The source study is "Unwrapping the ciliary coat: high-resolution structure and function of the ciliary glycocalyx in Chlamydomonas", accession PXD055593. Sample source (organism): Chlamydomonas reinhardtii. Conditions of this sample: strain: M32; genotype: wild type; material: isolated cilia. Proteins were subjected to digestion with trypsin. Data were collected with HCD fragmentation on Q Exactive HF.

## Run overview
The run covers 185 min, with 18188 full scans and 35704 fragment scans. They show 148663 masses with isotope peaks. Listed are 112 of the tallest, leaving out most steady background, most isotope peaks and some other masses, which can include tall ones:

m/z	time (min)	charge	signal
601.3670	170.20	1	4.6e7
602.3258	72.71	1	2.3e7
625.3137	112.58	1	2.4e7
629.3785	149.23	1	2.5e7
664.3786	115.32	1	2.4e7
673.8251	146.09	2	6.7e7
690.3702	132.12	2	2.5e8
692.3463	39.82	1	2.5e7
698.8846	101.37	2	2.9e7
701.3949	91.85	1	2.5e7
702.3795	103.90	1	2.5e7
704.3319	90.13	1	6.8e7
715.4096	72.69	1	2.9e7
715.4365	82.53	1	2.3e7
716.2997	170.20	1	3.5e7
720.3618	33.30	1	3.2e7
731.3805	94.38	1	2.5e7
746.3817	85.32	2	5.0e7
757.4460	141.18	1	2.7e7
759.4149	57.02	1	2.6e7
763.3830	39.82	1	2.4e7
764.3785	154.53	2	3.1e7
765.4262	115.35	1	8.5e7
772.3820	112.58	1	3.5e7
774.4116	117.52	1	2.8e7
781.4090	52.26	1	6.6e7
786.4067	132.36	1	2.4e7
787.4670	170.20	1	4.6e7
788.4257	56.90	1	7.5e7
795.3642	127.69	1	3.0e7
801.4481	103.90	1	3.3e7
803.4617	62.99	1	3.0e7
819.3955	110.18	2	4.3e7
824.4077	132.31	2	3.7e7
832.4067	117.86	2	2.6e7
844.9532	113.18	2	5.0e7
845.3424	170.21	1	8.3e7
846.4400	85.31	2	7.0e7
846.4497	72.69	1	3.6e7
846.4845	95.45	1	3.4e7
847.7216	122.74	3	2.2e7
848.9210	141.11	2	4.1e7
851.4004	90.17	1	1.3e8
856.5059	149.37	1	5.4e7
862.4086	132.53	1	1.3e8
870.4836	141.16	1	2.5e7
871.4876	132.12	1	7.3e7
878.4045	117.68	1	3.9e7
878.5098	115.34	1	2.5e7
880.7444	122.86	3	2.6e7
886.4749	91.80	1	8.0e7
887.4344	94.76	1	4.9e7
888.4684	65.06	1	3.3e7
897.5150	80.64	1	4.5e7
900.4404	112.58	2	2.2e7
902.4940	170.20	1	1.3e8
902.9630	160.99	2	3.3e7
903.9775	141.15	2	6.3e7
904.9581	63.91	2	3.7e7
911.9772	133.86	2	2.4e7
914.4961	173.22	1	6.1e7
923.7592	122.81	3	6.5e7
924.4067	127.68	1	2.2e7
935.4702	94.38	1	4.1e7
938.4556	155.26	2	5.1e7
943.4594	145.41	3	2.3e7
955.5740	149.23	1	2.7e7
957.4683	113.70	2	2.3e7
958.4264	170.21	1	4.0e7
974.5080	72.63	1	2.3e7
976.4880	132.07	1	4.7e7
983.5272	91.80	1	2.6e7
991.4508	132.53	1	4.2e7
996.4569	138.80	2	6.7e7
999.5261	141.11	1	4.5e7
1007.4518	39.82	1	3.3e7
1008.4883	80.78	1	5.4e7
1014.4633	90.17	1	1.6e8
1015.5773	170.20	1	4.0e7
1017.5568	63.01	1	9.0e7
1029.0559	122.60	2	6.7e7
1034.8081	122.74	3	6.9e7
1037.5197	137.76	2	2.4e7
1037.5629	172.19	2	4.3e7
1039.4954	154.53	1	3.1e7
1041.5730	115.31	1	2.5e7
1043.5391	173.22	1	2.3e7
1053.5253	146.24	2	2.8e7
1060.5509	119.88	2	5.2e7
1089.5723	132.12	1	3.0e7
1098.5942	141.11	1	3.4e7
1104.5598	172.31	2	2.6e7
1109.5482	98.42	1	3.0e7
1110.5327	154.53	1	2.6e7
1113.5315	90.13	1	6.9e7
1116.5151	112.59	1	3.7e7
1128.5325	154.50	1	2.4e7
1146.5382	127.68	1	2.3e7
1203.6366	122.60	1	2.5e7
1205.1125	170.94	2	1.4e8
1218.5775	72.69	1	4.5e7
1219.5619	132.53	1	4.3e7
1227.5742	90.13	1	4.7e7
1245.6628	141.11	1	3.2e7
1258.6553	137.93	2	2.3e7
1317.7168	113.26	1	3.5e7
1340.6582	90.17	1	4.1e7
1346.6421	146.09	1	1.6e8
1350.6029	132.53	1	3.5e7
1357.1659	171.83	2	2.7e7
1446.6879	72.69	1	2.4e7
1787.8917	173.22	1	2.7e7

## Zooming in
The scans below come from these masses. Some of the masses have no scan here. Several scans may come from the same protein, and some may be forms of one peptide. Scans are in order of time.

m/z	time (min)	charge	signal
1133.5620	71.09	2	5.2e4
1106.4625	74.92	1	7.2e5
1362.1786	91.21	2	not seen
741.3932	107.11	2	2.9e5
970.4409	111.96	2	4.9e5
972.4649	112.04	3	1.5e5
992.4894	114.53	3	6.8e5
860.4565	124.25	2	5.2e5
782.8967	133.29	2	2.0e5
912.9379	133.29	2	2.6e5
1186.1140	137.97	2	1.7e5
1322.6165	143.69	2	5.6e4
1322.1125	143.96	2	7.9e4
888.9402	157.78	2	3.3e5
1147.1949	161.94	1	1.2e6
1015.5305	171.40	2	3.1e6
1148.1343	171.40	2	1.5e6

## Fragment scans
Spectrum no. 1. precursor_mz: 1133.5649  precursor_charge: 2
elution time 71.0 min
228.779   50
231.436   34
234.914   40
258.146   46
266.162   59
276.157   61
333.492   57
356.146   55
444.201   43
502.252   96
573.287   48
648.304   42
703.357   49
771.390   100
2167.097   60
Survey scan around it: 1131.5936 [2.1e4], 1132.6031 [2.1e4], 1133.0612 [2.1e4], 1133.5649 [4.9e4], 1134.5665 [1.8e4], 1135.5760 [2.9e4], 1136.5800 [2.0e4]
Explained peaks: y2-18 258.146 | int. HK 266.162 | y2 276.157 | int. PEE 356.146 | y4 502.252 | y5 573.287 | y7 771.390
Top hit: KGWEAVDLTNDHKPTAPEEK picked at isotope +1 (tentative, 55%)
Source protein: PPM-type phosphatase domain-containing protein (CHLRE_01g030200v5, A8HQG8), if the peptide is right

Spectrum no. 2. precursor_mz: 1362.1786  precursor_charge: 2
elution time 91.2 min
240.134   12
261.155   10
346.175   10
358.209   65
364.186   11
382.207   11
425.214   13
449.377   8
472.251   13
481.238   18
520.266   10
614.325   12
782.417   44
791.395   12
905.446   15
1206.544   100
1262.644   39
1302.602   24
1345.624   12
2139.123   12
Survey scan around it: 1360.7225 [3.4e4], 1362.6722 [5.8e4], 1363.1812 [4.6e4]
Explained peaks: int. AAP 240.134 | y3 261.155 | b3-18 346.175 | y4 358.209 | b3 364.186 | int. VNAP 382.207 | int. PAAAN 425.214 | y5 472.251 | int. PPGSAA 481.238 | y7 614.325 | y9 782.417 | y15 1262.644
Top hit: LSYISNDANGAAVNAPPGSAAPAAANPGGK (tentative, 60%)
Source protein: PPM-type phosphatase domain-containing protein (CHLRE_01g030200v5, A8HQG8), if the peptide is right

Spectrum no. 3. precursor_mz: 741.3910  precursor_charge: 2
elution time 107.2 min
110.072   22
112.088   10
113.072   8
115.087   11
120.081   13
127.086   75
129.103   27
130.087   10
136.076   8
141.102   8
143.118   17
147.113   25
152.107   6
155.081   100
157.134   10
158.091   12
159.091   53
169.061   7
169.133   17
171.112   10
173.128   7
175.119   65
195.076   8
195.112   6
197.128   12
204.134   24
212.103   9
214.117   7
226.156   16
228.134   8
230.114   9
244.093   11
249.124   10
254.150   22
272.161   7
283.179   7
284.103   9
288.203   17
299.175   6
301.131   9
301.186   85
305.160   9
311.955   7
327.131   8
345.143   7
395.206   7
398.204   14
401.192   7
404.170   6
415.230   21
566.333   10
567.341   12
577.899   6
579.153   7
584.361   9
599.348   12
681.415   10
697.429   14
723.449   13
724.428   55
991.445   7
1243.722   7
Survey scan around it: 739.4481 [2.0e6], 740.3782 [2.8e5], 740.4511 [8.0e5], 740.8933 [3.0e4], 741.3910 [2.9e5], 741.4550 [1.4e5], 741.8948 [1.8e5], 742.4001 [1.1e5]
Explained peaks: a2 127.086 | y1-18 129.103 | y1-17 130.087 | int. VA-28 143.118 | y1 147.113 | b2 155.081 | Imm-W 159.091 | int. PV-28 169.133 | int. VA 171.112 | int. PV 197.128 | y2 204.134 | int. NP 212.103 | a3 226.156 | int. LN 228.134 | int. NE 244.093 | b3 254.150 | int. TVA 272.161 | y3-18 283.179 | int. WN 301.131 | y3 301.186 | int. NET-18 327.131 | int. NET 345.143 | y4-17 398.204 | y4 415.230 | y6 599.348
Top hit: GPVWNETVALNPGK (confident, 99%)
Source protein: Uncharacterized protein (CHLRE_16g650450v5, A0A2K3CSS5)

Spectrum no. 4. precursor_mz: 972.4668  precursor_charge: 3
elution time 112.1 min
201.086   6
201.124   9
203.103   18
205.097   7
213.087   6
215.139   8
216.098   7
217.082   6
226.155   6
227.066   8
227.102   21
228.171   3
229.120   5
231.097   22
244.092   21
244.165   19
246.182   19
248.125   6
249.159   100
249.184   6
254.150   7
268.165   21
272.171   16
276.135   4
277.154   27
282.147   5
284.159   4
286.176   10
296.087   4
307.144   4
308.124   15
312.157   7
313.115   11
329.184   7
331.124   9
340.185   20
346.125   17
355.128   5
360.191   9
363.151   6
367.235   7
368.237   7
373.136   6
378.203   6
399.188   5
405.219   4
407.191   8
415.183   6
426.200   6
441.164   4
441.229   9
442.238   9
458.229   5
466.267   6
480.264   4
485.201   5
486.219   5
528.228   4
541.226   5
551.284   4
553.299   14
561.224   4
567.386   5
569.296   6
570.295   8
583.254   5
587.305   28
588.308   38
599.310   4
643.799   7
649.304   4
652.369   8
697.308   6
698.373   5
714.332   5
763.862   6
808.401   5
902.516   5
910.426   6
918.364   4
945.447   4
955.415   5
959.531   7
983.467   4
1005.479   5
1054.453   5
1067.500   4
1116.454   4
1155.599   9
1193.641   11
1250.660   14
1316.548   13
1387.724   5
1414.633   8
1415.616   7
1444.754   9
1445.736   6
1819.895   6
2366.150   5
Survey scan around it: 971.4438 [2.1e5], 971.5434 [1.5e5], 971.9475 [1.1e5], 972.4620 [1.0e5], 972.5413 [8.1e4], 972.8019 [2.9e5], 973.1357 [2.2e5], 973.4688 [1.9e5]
Explained peaks: y2-18 228.171 | y2 246.182 | a2 249.159 | int. FGA 276.135 | b2 277.154 | int. SGY 308.124 | int. DQS-18 313.115 | int. QSL 329.184 | int. DQS 331.124 | int. TED 346.125 | int. EDQ-18 355.128 | b3-18 360.191 | int. EDQ 373.136 | b3 378.203 | int. VSGY 407.191 | y4 466.267 | y9^2 480.264 | y5 553.299 | y6 652.369 | y8 902.516 | y9 959.531 | y19^2 983.467 | y11 1193.641 | y12 1250.660 | y13 1387.724 | y14 1444.754
Top hit: YITEDQSLFGAMDGHGPHGHLVSGYVK (confident, 99%)
Source protein: PPM-type phosphatase domain-containing protein (CHLRE_01g030200v5, A8HQG8)

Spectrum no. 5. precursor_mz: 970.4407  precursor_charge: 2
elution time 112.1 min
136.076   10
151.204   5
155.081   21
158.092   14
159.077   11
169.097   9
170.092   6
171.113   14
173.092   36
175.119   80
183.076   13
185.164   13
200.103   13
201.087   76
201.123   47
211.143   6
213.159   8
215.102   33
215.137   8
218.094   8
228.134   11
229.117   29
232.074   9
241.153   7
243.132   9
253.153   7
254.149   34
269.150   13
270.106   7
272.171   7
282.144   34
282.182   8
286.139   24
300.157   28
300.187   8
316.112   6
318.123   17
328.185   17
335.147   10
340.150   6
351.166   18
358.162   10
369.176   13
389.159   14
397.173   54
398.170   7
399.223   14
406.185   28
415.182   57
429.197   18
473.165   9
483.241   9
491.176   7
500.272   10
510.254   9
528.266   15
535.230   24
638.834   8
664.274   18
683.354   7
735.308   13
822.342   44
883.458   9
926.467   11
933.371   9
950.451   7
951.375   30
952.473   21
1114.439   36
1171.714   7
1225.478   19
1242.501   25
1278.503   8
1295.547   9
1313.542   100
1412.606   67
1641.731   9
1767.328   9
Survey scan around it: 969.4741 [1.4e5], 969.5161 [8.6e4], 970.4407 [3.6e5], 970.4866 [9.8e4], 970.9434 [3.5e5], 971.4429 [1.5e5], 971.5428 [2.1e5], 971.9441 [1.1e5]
Explained peaks: Imm-Y 136.076 | y1-17 158.092 | int. SA 159.077 | int. AV 171.113 | a2 173.092 | y1 175.119 | b2-18 183.076 | int. IV-28 185.164 | int. AQ 200.103 | b2 201.087 | int. DI-28 201.123 | int. IV 213.159 | int. VD 215.102 | int. DI 229.117 | int. AC[+57.0215] 232.074 | b3-18 282.144 | int. AVD 286.139 | b3 300.157 | y2-17 318.123 | int. VDI 328.185 | y2 335.147 | y3-17 389.159 | b4-18 397.173 | int. AVDI 399.223 | y3 406.185 | b4 415.182 | a5 500.272 | b5-18 510.254 | b5 528.266 | y4 535.230 | y5 664.274 | y6 735.308 | y7 822.342 | y8-18 933.371 | y8 951.375 | y9 1114.439 | y10-17 1225.478 | y10 1242.501 | y11-18 1295.547 | y11 1313.542 | y12 1412.606
Top hit: EAVDIVAQYESAEEAC[+57.0215]R (confident, 99%)
Source protein: PPM-type phosphatase domain-containing protein (CHLRE_01g030200v5, A8HQG8)

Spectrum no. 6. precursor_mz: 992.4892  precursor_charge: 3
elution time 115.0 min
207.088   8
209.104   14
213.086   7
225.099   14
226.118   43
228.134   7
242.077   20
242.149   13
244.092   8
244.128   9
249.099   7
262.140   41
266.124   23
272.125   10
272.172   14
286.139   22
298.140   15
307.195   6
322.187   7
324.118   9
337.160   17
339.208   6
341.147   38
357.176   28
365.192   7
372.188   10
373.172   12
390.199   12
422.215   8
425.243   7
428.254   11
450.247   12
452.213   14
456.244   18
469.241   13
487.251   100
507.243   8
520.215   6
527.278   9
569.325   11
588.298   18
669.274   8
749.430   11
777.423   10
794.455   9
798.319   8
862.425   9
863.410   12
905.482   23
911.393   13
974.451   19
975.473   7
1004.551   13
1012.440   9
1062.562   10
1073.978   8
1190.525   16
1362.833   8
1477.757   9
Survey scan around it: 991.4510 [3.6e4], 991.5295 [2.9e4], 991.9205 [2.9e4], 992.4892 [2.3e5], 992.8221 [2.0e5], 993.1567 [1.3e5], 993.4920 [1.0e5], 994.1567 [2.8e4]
Explained peaks: int. HS-18 207.088 | int. AH 209.104 | int. PD 213.086 | int. HS 225.099 | int. PQ 226.118 | int. QV 228.134 | b3 242.149 | int. QD 244.092 | y4^2 244.128 | y2 262.140 | int. HQ 266.124 | int. GDV 272.125 | y5-17^2 286.139 | int. LAH 322.187 | int. AHQ 337.160 | int. PQD 341.147 | b4 357.176 | int. HQV 365.192 | y3-18 372.188 | y3-17 373.172 | y3 390.199 | int. HQVG 422.215 | int. LAHQ 450.247 | b5 456.244 | y4-18 469.241 | y4 487.251 | b6 569.325 | y5 588.298 | a8 749.430 | b8 777.423 | b9 905.482 | b10 1004.551 | b15 1477.757
Top hit: ALGDVLAHQVGVTSEPDHSTMELTPQDK (fairly confident, 90%)
Source protein: PPM-type phosphatase domain-containing protein (CHLRE_01g030200v5, A8HQG8)

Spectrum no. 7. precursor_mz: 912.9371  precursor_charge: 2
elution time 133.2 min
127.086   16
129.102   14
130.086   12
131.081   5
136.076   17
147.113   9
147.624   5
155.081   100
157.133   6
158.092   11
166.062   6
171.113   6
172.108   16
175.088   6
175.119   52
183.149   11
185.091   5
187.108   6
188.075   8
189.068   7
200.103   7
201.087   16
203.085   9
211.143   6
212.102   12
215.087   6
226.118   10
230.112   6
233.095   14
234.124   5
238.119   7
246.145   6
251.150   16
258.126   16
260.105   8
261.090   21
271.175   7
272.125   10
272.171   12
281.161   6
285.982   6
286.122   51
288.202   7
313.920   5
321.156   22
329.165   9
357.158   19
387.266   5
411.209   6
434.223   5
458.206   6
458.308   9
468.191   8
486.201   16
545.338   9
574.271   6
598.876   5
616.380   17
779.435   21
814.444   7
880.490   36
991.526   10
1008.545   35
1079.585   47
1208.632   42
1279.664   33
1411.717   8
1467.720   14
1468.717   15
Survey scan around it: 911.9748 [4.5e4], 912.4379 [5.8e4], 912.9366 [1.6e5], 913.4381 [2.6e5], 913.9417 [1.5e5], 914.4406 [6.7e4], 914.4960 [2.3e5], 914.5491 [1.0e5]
Explained peaks: int. PG-28 127.086 | Imm-Y 136.076 | int. PG 155.081 | y1-17 158.092 | int. AV 171.113 | int. AQ-28 172.108 | int. MA-28 175.088 | y1 175.119 | int. GM 189.068 | int. AQ 200.103 | int. AE 201.087 | int. MA 203.085 | int. QT-18 212.102 | int. QT 230.112 | a2 233.095 | int. GMA 260.105 | b2 261.090 | y2-17 271.175 | int. AEA 272.125 | int. PGM 286.122 | y2 288.202 | int. PGMA 357.158 | y3 387.266 | y4 458.308 | int. PGMAE 486.201 | y5 545.338 | y6 616.380 | y7 779.435 | y8 880.490 | y9-17 991.526 | y9 1008.545 | y10 1079.585 | y11 1208.632 | y12 1279.664 | y14 1467.720 | y14 iso1 1468.717
Top hit: MEPGMAEAQTYASAVLR (confident, 99%)
Source protein: Uncharacterized protein (CHLRE_16g680342v5, A0A2K3CVY4)

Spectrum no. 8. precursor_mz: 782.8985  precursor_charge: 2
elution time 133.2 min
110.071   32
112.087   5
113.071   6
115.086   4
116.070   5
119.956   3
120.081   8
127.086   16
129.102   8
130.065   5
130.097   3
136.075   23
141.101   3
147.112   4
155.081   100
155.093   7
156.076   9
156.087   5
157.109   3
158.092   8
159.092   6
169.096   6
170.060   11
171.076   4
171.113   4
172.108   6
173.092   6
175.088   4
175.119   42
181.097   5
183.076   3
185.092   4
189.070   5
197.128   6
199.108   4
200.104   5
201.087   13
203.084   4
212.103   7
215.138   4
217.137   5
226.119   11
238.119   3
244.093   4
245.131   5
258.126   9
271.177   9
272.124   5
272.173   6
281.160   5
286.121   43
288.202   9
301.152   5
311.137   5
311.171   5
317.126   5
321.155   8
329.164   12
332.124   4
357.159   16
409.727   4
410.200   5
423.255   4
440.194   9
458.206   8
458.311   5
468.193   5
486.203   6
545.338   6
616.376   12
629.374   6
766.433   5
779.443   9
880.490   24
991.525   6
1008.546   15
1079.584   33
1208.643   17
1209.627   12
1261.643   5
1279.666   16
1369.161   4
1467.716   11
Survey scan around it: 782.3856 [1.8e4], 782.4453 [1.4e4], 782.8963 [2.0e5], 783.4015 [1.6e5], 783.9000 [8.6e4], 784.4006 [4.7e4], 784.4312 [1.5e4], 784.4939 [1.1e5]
Against scan 7, this peptide measures about 260.08 Da lighter. The two peak together, so the shorter may have broken off the longer in the ion source. The peaks in common include scan 7's y6, y7, y8, y9, y10, y11, y12 and y14.
Explained peaks: Imm-R-17 112.087 | a2 127.086 | Imm-Y 136.075 | b2 155.081 | b2 iso1 156.087 | y1-18 157.109 | y1-17 158.092 | int. AV 171.113 | int. AQ-28 172.108 | int. AE-28 173.092 | int. MA-28 175.088 | y1 175.119 | int. AE-18 183.076 | int. GM 189.070 | int. AQ 200.104 | int. AE 201.087 | int. MA 203.084 | a3 258.126 | y2-17 271.177 | int. AEA 272.124 | b3 286.121 | y2 288.202 | int. AQT 301.152 | a4 329.164 | b4 357.159 | a5 458.206 | y4 458.311 | b5-18 468.193 | b5 486.203 | y5 545.338 | y6 616.376 | y7 779.443 | y8 880.490 | y9-17 991.525 | y9 1008.546 | y10 1079.584 | y11 1208.643 | y12-18 1261.643 | y12 1279.666 | y14 1467.716
Top hit: PGMAEAQTYASAVLR (confident, 99%)
Source protein: Uncharacterized protein (CHLRE_16g680342v5, A0A2K3CVY4)

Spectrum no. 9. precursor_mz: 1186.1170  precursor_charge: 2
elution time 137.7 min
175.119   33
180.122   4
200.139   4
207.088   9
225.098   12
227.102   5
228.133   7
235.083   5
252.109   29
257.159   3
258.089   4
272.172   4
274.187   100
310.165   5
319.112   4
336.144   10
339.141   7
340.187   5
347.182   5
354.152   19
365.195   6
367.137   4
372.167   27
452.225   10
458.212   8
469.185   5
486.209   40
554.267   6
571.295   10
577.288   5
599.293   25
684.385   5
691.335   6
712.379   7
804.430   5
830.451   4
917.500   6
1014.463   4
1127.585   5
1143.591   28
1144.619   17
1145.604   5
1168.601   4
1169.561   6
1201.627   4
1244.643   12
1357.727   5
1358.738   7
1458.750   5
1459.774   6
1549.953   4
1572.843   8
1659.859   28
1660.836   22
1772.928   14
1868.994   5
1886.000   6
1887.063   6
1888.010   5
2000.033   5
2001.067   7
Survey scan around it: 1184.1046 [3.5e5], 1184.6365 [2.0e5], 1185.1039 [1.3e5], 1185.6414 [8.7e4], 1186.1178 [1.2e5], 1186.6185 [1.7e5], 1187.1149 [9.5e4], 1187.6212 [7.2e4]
Explained peaks: y1 175.119 | int. NL-28 200.139 | int. SH-18 207.088 | int. SH 225.098 | int. PE 227.102 | int. NL 228.133 | int. HN 252.109 | y2-17 257.159 | y2 274.187 | int. SHN 339.141 | int. PEL 340.187 | b3-18 354.152 | int. HNL 365.195 | b3 372.167 | int. SHNL 452.225 | a4 458.212 | b4-17 469.185 | b4 486.209 | a5 571.295 | y5 577.288 | b5 599.293 | a6 684.385 | y6 691.335 | b6 712.379 | y7 804.430 | y8 917.500 | b10 1127.585 | y10 1143.591 | y11 1244.643 | y12 1357.727 | y12 iso1 1358.738 | y14 1572.843 | y15 1659.859 | y16 1772.928 | y17-17 1868.994 | y17 1886.000 | y18 2000.033
Top hit: FSHNLLSNTLTPELINSTDVR (confident, 99%)
Source protein: Uncharacterized protein (CHLRE_16g650450v5, A0A2K3CSS5)

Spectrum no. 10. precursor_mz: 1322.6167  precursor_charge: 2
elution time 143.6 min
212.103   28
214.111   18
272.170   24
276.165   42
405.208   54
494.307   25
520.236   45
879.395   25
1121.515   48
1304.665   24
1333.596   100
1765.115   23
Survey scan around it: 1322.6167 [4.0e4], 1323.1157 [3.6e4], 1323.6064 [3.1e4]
Explained peaks: int. GGP 212.103 | y2 276.165 | y3 405.208 | y4 520.236 | y7 879.395 | y9 1121.515 | y11 1333.596
Top hit: GLETEGAGGPGGVEVPDLELMDDETR picked at isotope +1 (tentative, 60%)
Source protein: Uncharacterized protein (CHLRE_16g680342v5, A0A2K3CVY4), if the peptide is right

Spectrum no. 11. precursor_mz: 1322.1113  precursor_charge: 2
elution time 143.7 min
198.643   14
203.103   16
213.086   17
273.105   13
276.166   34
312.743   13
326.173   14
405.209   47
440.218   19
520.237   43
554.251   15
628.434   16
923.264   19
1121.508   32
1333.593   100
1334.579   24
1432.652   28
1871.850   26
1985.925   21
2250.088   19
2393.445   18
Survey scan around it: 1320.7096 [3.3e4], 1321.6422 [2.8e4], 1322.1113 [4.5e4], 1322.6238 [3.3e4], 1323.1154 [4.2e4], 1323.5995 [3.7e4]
Explained peaks: int. PD 213.086 | y2 276.166 | int. EVP 326.173 | y3 405.209 | y4 520.237 | y9 1121.508 | y11 1333.593 | y12 1432.652 | y17 1871.850 | y19 1985.925
Top hit: GLETEGAGGPGGVEVPDLELMDDETR (fairly confident, 90%)
Source protein: Uncharacterized protein (CHLRE_16g680342v5, A0A2K3CVY4)

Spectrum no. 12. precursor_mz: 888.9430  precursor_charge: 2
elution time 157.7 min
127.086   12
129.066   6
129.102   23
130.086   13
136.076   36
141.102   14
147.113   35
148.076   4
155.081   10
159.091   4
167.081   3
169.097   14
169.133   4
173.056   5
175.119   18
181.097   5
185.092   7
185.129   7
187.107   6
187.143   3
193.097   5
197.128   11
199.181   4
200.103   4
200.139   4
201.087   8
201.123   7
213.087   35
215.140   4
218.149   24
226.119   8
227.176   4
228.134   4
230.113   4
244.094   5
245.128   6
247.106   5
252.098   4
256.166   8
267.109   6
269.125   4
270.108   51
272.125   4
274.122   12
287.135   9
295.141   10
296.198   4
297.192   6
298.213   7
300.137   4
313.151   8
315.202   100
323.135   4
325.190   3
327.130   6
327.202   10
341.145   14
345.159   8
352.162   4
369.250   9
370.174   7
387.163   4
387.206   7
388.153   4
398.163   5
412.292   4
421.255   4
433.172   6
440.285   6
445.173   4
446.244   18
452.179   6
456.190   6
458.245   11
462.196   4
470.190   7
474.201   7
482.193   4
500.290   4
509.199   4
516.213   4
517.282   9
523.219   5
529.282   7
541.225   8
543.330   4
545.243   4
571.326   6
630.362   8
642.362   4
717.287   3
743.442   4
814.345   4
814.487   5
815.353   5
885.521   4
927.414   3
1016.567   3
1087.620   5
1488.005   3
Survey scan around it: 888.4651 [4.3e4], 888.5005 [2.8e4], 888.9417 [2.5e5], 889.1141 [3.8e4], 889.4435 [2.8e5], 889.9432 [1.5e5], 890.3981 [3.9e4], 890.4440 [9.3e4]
Explained peaks: y1-18 129.102 | y1-17 130.086 | Imm-Y 136.076 | y1 147.113 | a2 193.097 | y2-18 200.139 | y2-17 201.123 | y2 218.149 | int. DGA 244.094 | int. AAI 256.166 | int. GPD 270.108 | int. AEA 272.125 | int. AMA 274.122 | y3-18 297.192 | int. AIL 298.213 | b3-18 300.137 | y3 315.202 | int. GPDG 327.130 | int. PDGA 341.145 | int. AMAA 345.159 | int. AAIL 369.250 | int. MAAI 387.206 | b4 433.172 | y4 446.244 | int. PDGAE 470.190 | y5 517.282 | int. PDGAEA 541.225 | y6 630.362 | y7 743.442 | y8 814.487 | y9 885.521 | y10 1016.567
Top hit: YGPDGAEAMAAILAMPAK (confident, 99%)
Source protein: Uncharacterized protein (CHLRE_16g650450v5, A0A2K3CSS5)

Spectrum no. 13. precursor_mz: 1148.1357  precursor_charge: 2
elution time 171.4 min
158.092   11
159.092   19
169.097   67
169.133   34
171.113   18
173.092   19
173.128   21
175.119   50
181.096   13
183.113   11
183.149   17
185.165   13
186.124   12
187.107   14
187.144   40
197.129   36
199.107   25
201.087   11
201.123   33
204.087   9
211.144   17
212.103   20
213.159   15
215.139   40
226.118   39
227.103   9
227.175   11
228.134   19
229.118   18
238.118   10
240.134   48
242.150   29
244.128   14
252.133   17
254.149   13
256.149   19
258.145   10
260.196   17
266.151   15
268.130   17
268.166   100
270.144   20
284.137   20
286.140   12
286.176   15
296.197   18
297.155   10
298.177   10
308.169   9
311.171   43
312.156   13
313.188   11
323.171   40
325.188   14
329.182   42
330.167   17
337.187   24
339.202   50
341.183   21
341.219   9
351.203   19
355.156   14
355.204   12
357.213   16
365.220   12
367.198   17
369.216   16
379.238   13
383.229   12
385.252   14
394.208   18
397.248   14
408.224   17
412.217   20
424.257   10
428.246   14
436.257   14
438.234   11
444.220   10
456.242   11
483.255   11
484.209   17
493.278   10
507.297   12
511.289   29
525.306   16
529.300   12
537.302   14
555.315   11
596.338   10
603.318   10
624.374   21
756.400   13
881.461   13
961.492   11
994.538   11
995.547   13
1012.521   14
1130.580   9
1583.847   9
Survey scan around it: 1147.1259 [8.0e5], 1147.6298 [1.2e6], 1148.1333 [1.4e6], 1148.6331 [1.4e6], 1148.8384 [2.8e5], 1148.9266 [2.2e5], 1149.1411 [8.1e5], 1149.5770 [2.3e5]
Explained peaks: no ion series assigned
Top hit: no reliable match

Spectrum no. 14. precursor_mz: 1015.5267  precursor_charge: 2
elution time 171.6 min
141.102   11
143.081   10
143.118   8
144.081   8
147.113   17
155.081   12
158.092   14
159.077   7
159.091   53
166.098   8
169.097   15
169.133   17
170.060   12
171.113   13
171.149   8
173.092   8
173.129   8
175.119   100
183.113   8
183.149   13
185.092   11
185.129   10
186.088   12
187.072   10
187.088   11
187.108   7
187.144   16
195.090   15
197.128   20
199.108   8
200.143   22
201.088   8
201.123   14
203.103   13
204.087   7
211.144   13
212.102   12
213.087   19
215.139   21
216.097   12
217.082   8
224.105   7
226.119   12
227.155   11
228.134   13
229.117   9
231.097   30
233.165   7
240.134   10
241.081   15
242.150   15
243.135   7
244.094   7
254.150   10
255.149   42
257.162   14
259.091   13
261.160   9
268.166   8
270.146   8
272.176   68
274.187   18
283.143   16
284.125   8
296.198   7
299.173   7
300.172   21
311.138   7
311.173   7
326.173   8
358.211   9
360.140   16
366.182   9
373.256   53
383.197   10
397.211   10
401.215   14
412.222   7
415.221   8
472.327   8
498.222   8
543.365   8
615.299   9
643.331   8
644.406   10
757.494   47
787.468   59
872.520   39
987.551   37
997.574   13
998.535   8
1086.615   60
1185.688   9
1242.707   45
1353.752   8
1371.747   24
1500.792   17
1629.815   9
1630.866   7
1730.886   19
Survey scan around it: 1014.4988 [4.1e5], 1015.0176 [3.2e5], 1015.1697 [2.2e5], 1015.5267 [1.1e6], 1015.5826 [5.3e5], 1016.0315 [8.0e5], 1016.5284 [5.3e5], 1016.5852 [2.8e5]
Explained peaks: int. AV-28 143.118 | int. TA-18 155.081 | y1-17 158.092 | int. EG-28 159.077 | Imm-W 159.091 | int. AV 171.113 | int. TA 173.092 | y1 175.119 | int. EG 187.072 | int. LT-28 187.144 | int. LT-18 197.128 | int. DI-28 201.123 | int. TE-28 203.103 | int. TE-18 213.087 | int. LT 215.139 | int. DI 229.117 | int. TE 231.097 | int. EE-18 241.081 | y2-17 257.162 | int. EE 259.091 | a2 272.176 | y2 274.187 | b2 300.172 | int. TEE 360.140 | y3 373.256 | b3 401.215 | y4 472.327 | y5 543.365 | y6 644.406 | y7 757.494 | y8 872.520 | y9 987.551 | y10 1086.615 | y11 1185.688 | y12 1242.707 | y13-18 1353.752 | y13 1371.747 | y14 1500.792 | y15 1629.815 | y16 1730.886
Top hit: WLTEEEGVVDDITAVVVR (confident, 99%)
Source protein: PPM-type phosphatase domain-containing protein (CHLRE_01g030200v5, A8HQG8)

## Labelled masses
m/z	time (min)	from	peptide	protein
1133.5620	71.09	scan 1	KGWEAVDLTNDHKPTAPEEK picked at isotope +1 (uncertain)	PPM-type phosphatase domain-containing protein (A8HQG8), if the peptide is right
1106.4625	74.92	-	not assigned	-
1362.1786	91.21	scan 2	LSYISNDANGAAVNAPPGSAAPAAANPGGK (uncertain)	PPM-type phosphatase domain-containing protein (A8HQG8), if the peptide is right
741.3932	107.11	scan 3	GPVWNETVALNPGK	Uncharacterized protein (A0A2K3CSS5)
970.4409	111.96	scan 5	EAVDIVAQYESAEEAC[+57.0215]R	PPM-type phosphatase domain-containing protein (A8HQG8)
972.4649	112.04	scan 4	YITEDQSLFGAMDGHGPHGHLVSGYVK	PPM-type phosphatase domain-containing protein (A8HQG8)
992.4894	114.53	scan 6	ALGDVLAHQVGVTSEPDHSTMELTPQDK	PPM-type phosphatase domain-containing protein (A8HQG8)
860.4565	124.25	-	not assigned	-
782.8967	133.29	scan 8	PGMAEAQTYASAVLR	Uncharacterized protein (A0A2K3CVY4)
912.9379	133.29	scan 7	MEPGMAEAQTYASAVLR	Uncharacterized protein (A0A2K3CVY4)
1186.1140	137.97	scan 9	FSHNLLSNTLTPELINSTDVR	Uncharacterized protein (A0A2K3CSS5)
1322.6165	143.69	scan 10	GLETEGAGGPGGVEVPDLELMDDETR picked at isotope +1 (uncertain)	Uncharacterized protein (A0A2K3CVY4), if the peptide is right
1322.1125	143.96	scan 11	GLETEGAGGPGGVEVPDLELMDDETR	Uncharacterized protein (A0A2K3CVY4)
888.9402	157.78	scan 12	YGPDGAEAMAAILAMPAK	Uncharacterized protein (A0A2K3CSS5)
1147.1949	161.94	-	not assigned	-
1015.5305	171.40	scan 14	WLTEEEGVVDDITAVVVR	PPM-type phosphatase domain-containing protein (A8HQG8)
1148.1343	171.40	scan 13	not assigned	-

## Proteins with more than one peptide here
- Scans 3, 9 and 12: 3 peptides of Uncharacterized protein (CHLRE_16g650450v5, A0A2K3CSS5). These scans cover residues 28-41, 46-66 and 167-184 of its 233 residues.
- Scans 4, 5, 6 and 14: 4 peptides of PPM-type phosphatase domain-containing protein (CHLRE_01g030200v5, A8HQG8). These scans cover residues 173-199, 333-360, 377-393 and 403-420 of its 424 residues. Scans 1 and 2 may belong here too.
- Scans 7, 8 and 11: 3 peptides of Uncharacterized protein (CHLRE_16g680342v5, A0A2K3CVY4). These scans cover residues 366-391 and 455-471 of its 585 residues. Scan 10 may belong here too.